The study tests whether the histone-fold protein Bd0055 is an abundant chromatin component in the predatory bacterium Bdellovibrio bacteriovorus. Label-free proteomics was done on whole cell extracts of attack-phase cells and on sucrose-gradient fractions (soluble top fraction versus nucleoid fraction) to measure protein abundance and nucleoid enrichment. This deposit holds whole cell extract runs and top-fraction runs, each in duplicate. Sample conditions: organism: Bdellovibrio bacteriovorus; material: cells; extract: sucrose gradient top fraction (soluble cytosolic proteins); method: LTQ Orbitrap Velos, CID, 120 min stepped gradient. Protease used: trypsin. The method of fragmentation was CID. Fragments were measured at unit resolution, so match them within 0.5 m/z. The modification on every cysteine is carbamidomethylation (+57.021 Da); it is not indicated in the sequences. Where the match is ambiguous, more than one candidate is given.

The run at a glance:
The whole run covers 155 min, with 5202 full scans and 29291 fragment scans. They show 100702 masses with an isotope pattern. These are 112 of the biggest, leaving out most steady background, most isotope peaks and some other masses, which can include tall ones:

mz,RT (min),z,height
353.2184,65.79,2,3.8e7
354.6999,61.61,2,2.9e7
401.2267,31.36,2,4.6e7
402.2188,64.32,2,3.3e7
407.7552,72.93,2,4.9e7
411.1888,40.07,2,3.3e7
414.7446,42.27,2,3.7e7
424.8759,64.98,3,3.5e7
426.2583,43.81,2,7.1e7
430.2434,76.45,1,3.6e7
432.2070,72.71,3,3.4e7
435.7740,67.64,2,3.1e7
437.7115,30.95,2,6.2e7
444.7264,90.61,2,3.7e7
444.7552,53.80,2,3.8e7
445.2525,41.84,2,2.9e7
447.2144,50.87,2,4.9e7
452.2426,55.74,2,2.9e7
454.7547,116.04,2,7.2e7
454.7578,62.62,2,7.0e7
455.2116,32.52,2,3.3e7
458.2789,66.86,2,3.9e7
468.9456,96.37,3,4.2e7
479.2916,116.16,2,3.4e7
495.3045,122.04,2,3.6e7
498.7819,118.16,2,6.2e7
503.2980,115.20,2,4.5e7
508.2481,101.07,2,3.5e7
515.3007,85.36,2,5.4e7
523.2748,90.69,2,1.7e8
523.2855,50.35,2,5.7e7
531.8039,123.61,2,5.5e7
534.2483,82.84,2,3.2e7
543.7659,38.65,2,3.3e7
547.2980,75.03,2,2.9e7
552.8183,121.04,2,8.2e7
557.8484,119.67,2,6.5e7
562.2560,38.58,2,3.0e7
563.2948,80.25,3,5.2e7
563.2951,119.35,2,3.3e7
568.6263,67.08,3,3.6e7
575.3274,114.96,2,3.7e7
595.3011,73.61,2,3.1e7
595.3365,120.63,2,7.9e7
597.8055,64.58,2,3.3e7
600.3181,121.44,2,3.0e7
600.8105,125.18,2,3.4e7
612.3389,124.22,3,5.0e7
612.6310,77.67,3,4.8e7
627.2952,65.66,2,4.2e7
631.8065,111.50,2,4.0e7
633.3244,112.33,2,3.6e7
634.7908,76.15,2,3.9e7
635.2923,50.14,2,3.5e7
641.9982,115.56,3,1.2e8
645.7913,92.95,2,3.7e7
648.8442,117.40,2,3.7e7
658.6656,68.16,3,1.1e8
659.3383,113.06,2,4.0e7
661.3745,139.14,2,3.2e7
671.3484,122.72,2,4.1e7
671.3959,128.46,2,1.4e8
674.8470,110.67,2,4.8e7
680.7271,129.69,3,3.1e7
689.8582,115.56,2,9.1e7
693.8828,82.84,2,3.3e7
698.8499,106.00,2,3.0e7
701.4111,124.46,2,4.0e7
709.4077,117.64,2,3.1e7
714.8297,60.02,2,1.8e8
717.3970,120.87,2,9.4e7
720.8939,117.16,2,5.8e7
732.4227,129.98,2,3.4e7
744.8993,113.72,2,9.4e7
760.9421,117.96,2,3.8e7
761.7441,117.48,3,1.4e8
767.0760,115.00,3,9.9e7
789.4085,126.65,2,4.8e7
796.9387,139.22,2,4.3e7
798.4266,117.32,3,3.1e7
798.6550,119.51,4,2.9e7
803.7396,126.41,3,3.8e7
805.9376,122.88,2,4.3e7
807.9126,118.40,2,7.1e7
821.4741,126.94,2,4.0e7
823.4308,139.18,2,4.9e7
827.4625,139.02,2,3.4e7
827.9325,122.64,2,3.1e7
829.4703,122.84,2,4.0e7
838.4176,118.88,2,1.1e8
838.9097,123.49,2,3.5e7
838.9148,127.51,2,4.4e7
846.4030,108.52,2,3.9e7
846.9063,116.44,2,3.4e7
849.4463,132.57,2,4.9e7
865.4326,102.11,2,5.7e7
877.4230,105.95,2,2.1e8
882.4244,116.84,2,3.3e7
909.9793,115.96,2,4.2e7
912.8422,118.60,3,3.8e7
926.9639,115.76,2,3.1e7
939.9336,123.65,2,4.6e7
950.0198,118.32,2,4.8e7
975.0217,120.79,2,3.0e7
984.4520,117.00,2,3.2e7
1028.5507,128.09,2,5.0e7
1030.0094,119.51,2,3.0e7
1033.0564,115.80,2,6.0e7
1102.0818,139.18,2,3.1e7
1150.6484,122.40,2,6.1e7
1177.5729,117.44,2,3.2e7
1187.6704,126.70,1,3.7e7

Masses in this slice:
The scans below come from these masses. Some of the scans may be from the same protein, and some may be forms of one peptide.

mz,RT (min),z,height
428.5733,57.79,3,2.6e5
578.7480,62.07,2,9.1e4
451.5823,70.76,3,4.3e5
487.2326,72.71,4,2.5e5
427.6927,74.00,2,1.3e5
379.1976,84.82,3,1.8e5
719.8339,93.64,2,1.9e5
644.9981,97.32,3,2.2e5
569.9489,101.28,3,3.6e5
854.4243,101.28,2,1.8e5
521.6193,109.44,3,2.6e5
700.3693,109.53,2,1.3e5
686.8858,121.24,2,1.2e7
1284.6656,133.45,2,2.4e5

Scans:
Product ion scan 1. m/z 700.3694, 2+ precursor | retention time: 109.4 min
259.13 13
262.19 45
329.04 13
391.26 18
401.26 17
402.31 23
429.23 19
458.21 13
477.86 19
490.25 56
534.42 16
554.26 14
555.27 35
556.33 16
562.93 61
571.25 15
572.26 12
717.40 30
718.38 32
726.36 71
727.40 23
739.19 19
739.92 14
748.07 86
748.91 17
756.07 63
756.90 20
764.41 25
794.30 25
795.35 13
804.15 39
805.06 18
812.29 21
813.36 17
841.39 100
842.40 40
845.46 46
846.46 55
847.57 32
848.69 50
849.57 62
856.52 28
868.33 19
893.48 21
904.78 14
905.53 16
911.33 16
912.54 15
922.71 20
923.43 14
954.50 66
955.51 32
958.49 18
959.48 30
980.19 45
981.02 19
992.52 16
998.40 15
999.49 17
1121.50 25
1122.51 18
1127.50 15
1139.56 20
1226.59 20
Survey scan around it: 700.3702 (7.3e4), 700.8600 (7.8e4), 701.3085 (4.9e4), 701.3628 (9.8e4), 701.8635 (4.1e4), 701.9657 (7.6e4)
Suggested sequence: AEQLLQEWQVR, 90%
Explained peaks: 329.04 -> b3, 402.31 -> y3, 555.27 -> b5, 556.33 -> b5 M+1, 571.25 -> y4-NH3, 717.40 -> y5, 794.30 -> b7-H2O, 795.35 -> b7-H2O M+1, 812.29 -> b7, 845.46 -> y6, 958.49 -> y7, 998.40 -> b8

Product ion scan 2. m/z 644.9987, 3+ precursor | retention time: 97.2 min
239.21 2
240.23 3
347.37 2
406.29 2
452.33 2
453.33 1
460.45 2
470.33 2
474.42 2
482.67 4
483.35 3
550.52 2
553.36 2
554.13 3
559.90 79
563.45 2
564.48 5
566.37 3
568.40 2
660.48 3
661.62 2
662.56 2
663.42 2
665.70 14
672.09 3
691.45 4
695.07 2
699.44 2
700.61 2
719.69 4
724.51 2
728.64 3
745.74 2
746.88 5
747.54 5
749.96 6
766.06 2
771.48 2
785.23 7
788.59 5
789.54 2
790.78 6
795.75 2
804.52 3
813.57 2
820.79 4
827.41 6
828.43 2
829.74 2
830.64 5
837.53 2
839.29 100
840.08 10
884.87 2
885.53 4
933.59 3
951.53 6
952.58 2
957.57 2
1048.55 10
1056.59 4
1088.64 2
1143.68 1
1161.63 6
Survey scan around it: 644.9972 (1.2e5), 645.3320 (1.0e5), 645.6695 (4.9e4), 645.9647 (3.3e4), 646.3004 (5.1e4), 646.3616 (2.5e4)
Suggested sequence: QQPSYLQHYQSLIAEK, 99%
Explained peaks: 239.21 -> b2-H2O, 240.23 -> b2-NH3, 559.90 -> y14 3+, 660.48 -> y6, 665.70 -> y11 2+, 746.88 -> y12 2+, 771.48 -> y7-NH3, 788.59 -> y7, 789.54 -> y7 M+1, 827.41 -> b7-H2O, 839.29 -> y14 2+, 933.59 -> y8-H2O, 951.53 -> y8, 952.58 -> y8 M+1, 1088.64 -> y9

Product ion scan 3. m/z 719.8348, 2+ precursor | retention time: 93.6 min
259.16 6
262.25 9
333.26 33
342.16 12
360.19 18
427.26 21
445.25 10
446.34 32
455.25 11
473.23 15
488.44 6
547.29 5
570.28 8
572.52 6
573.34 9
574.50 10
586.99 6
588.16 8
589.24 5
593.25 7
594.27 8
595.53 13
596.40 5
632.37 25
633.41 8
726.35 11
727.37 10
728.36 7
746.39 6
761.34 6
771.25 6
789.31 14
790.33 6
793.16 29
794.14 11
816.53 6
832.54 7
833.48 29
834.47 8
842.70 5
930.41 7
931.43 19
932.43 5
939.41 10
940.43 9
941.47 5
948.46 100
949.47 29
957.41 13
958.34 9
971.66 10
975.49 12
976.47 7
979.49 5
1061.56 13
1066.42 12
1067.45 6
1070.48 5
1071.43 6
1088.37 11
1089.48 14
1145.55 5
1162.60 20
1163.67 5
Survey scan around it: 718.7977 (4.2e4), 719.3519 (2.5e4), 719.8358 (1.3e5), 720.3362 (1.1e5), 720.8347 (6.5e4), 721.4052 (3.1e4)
Suggested sequence: EM[Oxidation]TIDNSWIASR, 99%
Explained peaks: 259.16 -> b2-H2O, 262.25 -> y2, 333.26 -> y3, 360.19 -> b3-H2O, 446.34 -> y4, 473.23 -> b4-H2O, 588.16 -> b5-H2O, 632.37 -> y5, 633.41 -> y5 M+1, 789.31 -> b7-H2O, 833.48 -> y7, 834.47 -> y7 M+1, 930.41 -> y8-H2O, 931.43 -> y8-NH3, 932.43 -> y8-NH3 M+1, 948.46 -> y8, 949.47 -> y8 M+1, 975.49 -> b8-H2O, 1061.56 -> y9, 1089.48 -> b9-NH3, 1145.55 -> y10-NH3, 1162.60 -> y10, 1163.67 -> y10 M+1

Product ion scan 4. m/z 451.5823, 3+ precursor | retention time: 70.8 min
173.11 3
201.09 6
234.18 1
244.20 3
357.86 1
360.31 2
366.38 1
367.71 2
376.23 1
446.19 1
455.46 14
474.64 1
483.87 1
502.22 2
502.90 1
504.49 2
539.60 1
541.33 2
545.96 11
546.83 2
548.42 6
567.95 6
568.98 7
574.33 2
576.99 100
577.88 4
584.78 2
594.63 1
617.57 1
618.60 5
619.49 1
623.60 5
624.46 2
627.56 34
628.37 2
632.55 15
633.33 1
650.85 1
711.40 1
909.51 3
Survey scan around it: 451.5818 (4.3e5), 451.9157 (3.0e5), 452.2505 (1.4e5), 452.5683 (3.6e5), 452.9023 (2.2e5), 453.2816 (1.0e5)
Suggested sequence: VTGWPTHTIVGGK, 99%
Explained peaks: 173.11 -> a2, 201.09 -> b2, 244.20 -> y3-NH3, 455.46 -> y9 2+, 548.42 -> y10 2+, 567.95 -> y11-H2O 2+, 574.33 -> y6, 576.99 -> y11 2+, 627.56 -> y12 2+, 711.40 -> y7, 909.51 -> y9

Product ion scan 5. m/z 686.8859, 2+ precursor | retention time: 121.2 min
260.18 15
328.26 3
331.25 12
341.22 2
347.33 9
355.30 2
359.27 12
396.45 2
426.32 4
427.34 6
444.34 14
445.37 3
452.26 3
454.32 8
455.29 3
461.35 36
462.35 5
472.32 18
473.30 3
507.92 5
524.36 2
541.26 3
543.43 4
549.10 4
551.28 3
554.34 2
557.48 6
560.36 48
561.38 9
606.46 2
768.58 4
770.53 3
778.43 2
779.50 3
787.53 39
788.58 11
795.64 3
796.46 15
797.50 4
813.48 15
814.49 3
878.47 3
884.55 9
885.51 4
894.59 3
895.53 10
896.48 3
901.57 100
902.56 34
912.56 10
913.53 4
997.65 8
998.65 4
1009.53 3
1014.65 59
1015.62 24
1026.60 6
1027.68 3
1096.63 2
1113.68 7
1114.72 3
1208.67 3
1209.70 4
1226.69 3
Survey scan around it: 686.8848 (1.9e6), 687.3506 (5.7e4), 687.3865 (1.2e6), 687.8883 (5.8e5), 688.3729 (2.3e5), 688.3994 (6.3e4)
Suggested sequence: QVLMNLNVNSIK, 75%
Explained peaks: 260.18 -> y2, 341.22 -> b3, 347.33 -> y3, 444.34 -> a4 or y4-NH3, 454.32 -> b4-H2O, 461.35 -> y4, 462.35 -> y4 M+1, 472.32 -> b4, 473.30 -> b4 M+1, 543.43 -> y5-NH3, 560.36 -> y5, 561.38 -> y5 M+1, 770.53 -> y7-NH3, 787.53 -> y7, 788.58 -> y7 M+1, 796.46 -> b7-NH3, 797.50 -> b7-NH3 M+1, 813.48 -> b7, 814.49 -> b7 M+1, 884.55 -> y8-NH3 or a8, 894.59 -> b8-H2O, 895.53 -> b8-NH3, 896.48 -> b8-NH3 M+1, 901.57 -> y8, 902.56 -> y8 M+1, 912.56 -> b8, 913.53 -> b8 M+1, 1009.53 -> b9-NH3, 1026.60 -> b9, 1027.68 -> b9 M+1, 1096.63 -> b10-NH3, 1113.68 -> b10, 1114.72 -> b10 M+1, 1208.67 -> b11-H2O, 1209.70 -> b11-NH3, 1226.69 -> b11

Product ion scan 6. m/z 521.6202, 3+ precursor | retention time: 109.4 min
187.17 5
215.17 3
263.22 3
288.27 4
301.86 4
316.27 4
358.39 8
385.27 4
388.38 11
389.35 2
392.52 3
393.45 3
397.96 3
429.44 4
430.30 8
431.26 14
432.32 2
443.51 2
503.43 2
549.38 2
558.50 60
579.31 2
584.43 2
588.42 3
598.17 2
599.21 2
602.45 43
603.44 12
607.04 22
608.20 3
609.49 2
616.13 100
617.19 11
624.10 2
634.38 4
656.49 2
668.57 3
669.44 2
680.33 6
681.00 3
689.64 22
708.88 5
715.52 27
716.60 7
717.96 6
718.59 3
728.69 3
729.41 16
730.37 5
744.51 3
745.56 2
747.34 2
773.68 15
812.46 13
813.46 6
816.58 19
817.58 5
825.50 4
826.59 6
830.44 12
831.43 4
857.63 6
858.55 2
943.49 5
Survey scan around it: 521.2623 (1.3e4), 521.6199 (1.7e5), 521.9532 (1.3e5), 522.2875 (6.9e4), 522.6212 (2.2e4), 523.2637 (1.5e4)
Suggested sequence: QGFDADITIVDLKK, 99%
Explained peaks: 358.39 -> y6 2+, 388.38 -> y3, 389.35 -> y3 M+1, 430.30 -> b4-H2O, 431.26 -> b4-NH3, 432.32 -> b4-NH3 M+1, 503.43 -> y4, 558.50 -> y10 2+, 584.43 -> y5-H2O, 602.45 -> y5, 603.44 -> y5 M+1, 607.04 -> y11-H2O 2+, 616.13 -> y11 2+, 634.38 -> b6, 689.64 -> y12 2+, 715.52 -> y6, 716.60 -> y6 M+1, 717.96 -> y13 2+, 729.41 -> b7-H2O, 747.34 -> b7, 816.58 -> y7, 817.58 -> y7 M+1, 830.44 -> b8-H2O

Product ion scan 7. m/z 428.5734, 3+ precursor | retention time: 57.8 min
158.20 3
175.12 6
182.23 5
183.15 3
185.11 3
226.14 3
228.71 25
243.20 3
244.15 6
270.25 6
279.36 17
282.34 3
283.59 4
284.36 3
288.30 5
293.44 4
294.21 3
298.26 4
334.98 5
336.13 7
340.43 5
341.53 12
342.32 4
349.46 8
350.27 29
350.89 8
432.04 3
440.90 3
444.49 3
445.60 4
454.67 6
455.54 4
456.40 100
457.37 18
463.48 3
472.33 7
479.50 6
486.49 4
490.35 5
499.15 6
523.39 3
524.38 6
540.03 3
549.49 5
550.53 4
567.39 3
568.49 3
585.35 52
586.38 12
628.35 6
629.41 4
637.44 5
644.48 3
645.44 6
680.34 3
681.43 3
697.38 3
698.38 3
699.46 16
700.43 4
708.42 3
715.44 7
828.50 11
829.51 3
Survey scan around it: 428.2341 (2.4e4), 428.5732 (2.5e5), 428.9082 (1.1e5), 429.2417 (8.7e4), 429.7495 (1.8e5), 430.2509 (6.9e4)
Suggested sequence: IRDSINEPALR, 99%
Explained peaks: 158.20 -> y1-NH3, 175.12 -> y1, 228.71 -> y4 2+, 288.30 -> y2, 341.53 -> b6-H2O 2+ or y6-H2O 2+, 350.27 -> y6 2+ or b6 2+, 456.40 -> y4, 457.37 -> y4 M+1, 472.33 -> b4, 585.35 -> y5 or b5, 699.46 -> y6 or b6, 828.50 -> b7, 829.51 -> b7 M+1

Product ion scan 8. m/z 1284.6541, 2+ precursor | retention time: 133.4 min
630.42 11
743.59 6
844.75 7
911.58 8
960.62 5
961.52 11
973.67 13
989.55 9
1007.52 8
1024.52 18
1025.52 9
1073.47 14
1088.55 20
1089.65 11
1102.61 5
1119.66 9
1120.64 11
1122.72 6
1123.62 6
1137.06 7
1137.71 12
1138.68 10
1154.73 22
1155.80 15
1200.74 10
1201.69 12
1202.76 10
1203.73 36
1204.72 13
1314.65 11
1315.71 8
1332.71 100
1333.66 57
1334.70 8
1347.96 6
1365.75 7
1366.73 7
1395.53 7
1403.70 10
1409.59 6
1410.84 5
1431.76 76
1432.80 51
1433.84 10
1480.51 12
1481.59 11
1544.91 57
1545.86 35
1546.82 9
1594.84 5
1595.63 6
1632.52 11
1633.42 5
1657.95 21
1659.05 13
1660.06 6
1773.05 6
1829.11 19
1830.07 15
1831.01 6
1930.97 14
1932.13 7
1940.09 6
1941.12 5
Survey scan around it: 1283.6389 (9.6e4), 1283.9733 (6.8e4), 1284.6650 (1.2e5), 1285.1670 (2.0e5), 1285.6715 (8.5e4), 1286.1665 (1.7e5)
Suggested sequence: IFM[Oxidation]GSSTGNLLVEDDETLEQILK, 90%
Explained peaks: 630.42 -> y5, 743.59 -> y6, 844.75 -> y7, 911.58 -> b9, 973.67 -> y8, 1007.52 -> b10-NH3, 1024.52 -> b10, 1025.52 -> b10 M+1, 1088.55 -> y9, 1089.65 -> y9 M+1, 1119.66 -> b11-H2O, 1120.64 -> b11-NH3, 1137.71 -> b11, 1138.68 -> b11 M+1, 1154.73 -> y21 2+, 1203.73 -> y10, 1204.72 -> y10 M+1, 1314.65 -> y11-H2O, 1332.71 -> y11, 1333.66 -> y11 M+1, 1365.75 -> b13, 1366.73 -> b13 M+1, 1431.76 -> y12, 1432.80 -> y12 M+1, 1480.51 -> b14, 1481.59 -> b14 M+1, 1544.91 -> y13, 1545.86 -> y13 M+1, 1657.95 -> y14, 1659.05 -> y14 M+1, 1829.11 -> y16, 1830.07 -> y16 M+1

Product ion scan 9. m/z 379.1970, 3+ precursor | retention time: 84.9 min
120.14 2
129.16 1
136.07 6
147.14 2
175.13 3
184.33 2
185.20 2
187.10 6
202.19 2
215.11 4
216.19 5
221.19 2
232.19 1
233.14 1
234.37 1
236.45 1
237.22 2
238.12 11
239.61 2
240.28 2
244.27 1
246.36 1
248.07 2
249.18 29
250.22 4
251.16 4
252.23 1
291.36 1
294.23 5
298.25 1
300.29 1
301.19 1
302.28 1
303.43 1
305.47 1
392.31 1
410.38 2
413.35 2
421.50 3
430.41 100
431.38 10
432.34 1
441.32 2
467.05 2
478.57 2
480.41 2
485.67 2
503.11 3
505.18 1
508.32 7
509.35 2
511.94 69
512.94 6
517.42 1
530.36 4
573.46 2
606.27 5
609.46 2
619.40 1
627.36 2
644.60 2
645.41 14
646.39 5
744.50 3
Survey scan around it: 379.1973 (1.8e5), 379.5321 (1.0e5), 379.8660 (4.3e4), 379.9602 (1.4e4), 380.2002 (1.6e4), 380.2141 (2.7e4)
Suggested sequence: LYDVDVHFK, 99%
Explained peaks: 120.14 -> imm. F, 136.07 -> imm. Y, 249.18 -> a2 or y6 3+, 294.23 -> y2, 430.41 -> y7 2+, 511.94 -> y8 2+, 530.36 -> y4, 606.27 -> b5, 645.41 -> y5, 646.39 -> y5 M+1, 744.50 -> y6

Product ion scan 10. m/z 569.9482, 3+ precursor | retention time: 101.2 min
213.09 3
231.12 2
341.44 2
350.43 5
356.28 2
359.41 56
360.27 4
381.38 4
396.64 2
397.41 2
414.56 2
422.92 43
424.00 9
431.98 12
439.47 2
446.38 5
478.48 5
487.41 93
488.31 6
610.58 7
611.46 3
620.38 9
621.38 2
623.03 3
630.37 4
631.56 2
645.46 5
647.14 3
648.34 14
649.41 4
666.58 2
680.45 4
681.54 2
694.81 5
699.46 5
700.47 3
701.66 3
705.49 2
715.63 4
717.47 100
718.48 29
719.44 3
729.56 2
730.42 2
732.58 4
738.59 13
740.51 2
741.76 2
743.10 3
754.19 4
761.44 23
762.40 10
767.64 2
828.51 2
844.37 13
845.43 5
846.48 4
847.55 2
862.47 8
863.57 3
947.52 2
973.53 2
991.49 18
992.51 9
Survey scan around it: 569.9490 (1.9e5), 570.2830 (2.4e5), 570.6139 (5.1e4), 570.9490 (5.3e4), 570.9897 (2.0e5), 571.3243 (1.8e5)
Suggested sequence: HTDFFLTEPSSSALR, 99%
Explained peaks: 359.41 -> y7 2+ or y3, 422.92 -> b7-H2O 2+, 431.98 -> b7 2+, 446.38 -> y4, 487.41 -> b8-H2O 2+, 620.38 -> y6, 621.38 -> y6 M+1, 630.37 -> b5-H2O, 631.56 -> b5-H2O M+1, 648.34 -> b5, 649.41 -> b5 M+1, 699.46 -> y7-H2O, 717.47 -> y7, 718.48 -> y7 M+1, 761.44 -> b6, 762.40 -> b6 M+1, 828.51 -> y8-H2O, 844.37 -> b7-H2O, 845.43 -> b7-H2O M+1, 862.47 -> b7, 863.57 -> b7 M+1, 947.52 -> y9, 973.53 -> b8-H2O, 991.49 -> b8, 992.51 -> b8 M+1

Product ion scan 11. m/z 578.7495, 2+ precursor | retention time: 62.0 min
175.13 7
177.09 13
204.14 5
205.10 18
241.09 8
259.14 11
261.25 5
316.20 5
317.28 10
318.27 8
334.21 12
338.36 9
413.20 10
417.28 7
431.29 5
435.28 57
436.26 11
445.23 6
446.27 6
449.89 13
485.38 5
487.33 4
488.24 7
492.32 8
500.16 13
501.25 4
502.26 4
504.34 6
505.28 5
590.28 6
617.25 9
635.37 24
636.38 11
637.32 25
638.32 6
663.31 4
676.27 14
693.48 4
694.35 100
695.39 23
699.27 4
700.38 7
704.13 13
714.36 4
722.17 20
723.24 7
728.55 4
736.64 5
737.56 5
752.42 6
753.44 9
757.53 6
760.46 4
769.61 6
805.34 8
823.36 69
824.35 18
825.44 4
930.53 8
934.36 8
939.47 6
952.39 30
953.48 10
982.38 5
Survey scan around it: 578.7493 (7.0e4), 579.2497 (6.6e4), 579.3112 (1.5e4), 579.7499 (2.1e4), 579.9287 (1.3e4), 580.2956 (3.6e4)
Suggested sequence: GFEEGDSPYR, 99%
Explained peaks: 175.13 -> y1, 177.09 -> a2, 205.10 -> b2, 316.20 -> b3-H2O, 334.21 -> b3, 417.28 -> y3-H2O, 435.28 -> y3, 436.26 -> y3 M+1, 445.23 -> b4-H2O, 502.26 -> b5-H2O, 504.34 -> y4-H2O, 617.25 -> b6-H2O, 635.37 -> b6, 636.38 -> b6 M+1, 637.32 -> y5, 638.32 -> y5 M+1, 676.27 -> y6-H2O, 694.35 -> y6, 695.39 -> y6 M+1, 722.17 -> b7, 723.24 -> b7 M+1, 805.34 -> y7-H2O, 823.36 -> y7, 824.35 -> y7 M+1, 934.36 -> y8-H2O, 952.39 -> y8, 953.48 -> y8 M+1, 982.38 -> b9

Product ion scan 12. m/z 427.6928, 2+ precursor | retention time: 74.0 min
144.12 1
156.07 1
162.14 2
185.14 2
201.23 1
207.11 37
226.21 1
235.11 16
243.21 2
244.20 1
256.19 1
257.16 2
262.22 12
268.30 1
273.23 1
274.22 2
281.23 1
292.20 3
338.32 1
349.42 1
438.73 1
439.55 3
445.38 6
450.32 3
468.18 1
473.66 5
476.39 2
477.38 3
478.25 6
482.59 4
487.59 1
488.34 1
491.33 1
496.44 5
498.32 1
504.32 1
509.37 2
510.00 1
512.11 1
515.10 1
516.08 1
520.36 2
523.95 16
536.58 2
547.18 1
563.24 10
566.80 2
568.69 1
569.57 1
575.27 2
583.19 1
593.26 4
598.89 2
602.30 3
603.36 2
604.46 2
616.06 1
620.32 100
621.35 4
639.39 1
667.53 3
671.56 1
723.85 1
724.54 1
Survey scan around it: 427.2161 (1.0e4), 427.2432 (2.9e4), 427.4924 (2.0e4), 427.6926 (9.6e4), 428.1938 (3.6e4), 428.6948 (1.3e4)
Suggested sequence: SFGWDSR, 90%
Explained peaks: 207.11 -> a2, 235.11 -> b2, 262.22 -> y2, 292.20 -> b3, 450.32 -> a4, 478.25 -> b4, 563.24 -> y4, 593.26 -> b5, 602.30 -> y5-H2O, 620.32 -> y5, 621.35 -> y5 M+1

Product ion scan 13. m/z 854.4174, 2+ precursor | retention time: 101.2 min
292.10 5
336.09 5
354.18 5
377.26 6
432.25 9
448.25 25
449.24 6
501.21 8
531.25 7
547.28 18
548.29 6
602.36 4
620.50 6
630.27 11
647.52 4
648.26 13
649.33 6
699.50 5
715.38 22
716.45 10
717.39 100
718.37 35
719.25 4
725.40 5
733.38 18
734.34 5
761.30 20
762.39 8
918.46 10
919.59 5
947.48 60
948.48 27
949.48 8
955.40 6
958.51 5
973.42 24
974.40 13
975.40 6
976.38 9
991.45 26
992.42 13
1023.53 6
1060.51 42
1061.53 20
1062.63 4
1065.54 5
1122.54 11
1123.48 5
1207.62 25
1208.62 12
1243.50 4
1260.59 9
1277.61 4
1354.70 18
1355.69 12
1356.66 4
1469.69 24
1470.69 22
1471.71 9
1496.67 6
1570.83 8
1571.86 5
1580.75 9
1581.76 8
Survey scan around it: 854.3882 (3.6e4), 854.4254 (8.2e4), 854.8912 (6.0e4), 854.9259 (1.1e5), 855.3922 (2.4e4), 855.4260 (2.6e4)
The same neutral mass as scan 10, in a different charge state and at about the same time. Shared peaks include scan 10's b5, b6, b8, y7 and y9.
Suggested sequence: HTDFFLTEPSSSALR, 99%
Explained peaks: 336.09 -> b3-H2O, 354.18 -> b3, 501.21 -> b4, 602.36 -> y6-H2O, 630.27 -> b5-H2O, 648.26 -> b5, 649.33 -> b5 M+1, 699.50 -> y7-H2O, 717.39 -> y7, 718.37 -> y7 M+1, 733.38 -> a6, 761.30 -> b6, 762.39 -> b6 M+1, 947.48 -> y9, 948.48 -> y9 M+1, 973.42 -> b8-H2O, 974.40 -> b8-H2O M+1, 991.45 -> b8, 992.42 -> b8 M+1, 1060.51 -> y10, 1061.53 -> y10 M+1, 1207.62 -> y11, 1208.62 -> y11 M+1, 1354.70 -> y12, 1355.69 -> y12 M+1, 1469.69 -> y13, 1470.69 -> y13 M+1, 1570.83 -> y14, 1571.86 -> y14 M+1

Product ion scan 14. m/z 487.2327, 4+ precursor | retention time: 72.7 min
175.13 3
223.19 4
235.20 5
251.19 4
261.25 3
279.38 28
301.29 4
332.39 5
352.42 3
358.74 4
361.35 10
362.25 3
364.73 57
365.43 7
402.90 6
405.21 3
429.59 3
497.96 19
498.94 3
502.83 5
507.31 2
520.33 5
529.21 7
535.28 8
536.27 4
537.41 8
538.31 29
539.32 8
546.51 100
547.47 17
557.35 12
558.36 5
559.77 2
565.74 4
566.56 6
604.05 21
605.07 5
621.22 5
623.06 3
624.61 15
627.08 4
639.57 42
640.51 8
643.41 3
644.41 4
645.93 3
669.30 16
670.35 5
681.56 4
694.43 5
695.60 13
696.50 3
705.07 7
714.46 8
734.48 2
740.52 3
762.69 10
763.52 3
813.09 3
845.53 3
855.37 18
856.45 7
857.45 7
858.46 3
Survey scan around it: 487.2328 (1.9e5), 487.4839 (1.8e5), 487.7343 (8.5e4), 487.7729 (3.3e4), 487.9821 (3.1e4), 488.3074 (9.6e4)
Suggested sequence: HIATDMADPHYHPVWR, 99%
Explained peaks: 175.13 -> y1, 223.19 -> a2, 251.19 -> b2, 279.38 -> y4 2+, 361.35 -> y2, 362.25 -> y2 M+1, 364.73 -> y8 3+, 405.21 -> b4-H2O, 497.96 -> y7 2+, 538.31 -> b5, 546.51 -> y8 2+, 557.35 -> y4, 558.36 -> y4 M+1, 604.05 -> y9 2+, 639.57 -> y10 2+, 669.30 -> b6, 670.35 -> b6 M+1, 694.43 -> y5, 695.60 -> b12 2+, 762.69 -> y12 2+, 855.37 -> b8, 856.45 -> b8 M+1

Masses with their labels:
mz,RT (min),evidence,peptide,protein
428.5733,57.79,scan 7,IRDSINEPALR,pyrC
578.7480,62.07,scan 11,GFEEGDSPYR,TsaA-like domain-containing protein (Q6MQL4)
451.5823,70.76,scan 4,VTGWPTHTIVGGK,pyrC
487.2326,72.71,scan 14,HIATDMADPHYHPVWR,pyrC
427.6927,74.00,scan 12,SFGWDSR,Glutathionylspermidine synthase pre-ATP-grasp-like domain-containing protein (Q6MHL5)
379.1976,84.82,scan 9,LYDVDVHFK,TsaA-like domain-containing protein (Q6MQL4)
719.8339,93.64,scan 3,EM[Oxidation]TIDNSWIASR,pyrC
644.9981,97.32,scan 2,QQPSYLQHYQSLIAEK,Glutathionylspermidine synthase pre-ATP-grasp-like domain-containing protein (Q6MHL5)
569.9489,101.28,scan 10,HTDFFLTEPSSSALR,Glutathionylspermidine synthase pre-ATP-grasp-like domain-containing protein (Q6MHL5)
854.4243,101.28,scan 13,HTDFFLTEPSSSALR,Glutathionylspermidine synthase pre-ATP-grasp-like domain-containing protein (Q6MHL5)
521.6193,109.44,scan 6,QGFDADITIVDLKK,pyrC
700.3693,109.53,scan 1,AEQLLQEWQVR,TsaA-like domain-containing protein (Q6MQL4)
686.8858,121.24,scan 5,QVLMNLNVNSIK (uncertain),-
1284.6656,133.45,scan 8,IFM[Oxidation]GSSTGNLLVEDDETLEQILK,pyrC

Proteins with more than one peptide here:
- Scans 1, 9 and 11: 3 peptides of TsaA-like domain-containing protein (Bd0451, Q6MQL4). These scans cover residues 159-169, 194-203 and 210-218 of its 235 residues.
- Scans 2, 10, 12 and 13: 3 peptides of Glutathionylspermidine synthase pre-ATP-grasp-like domain-containing protein (Bd3526, Q6MHL5). These scans cover residues 59-74, 180-186 and 206-220 of its 387 residues.
- Scans 3, 4, 6, 7, 8 and 14: 6 peptides of Dihydroorotase (pyrC, Q6MJT0). These scans cover residues 42-52, 157-179, 200-215, 379-404 and 415-427 of its 451 residues.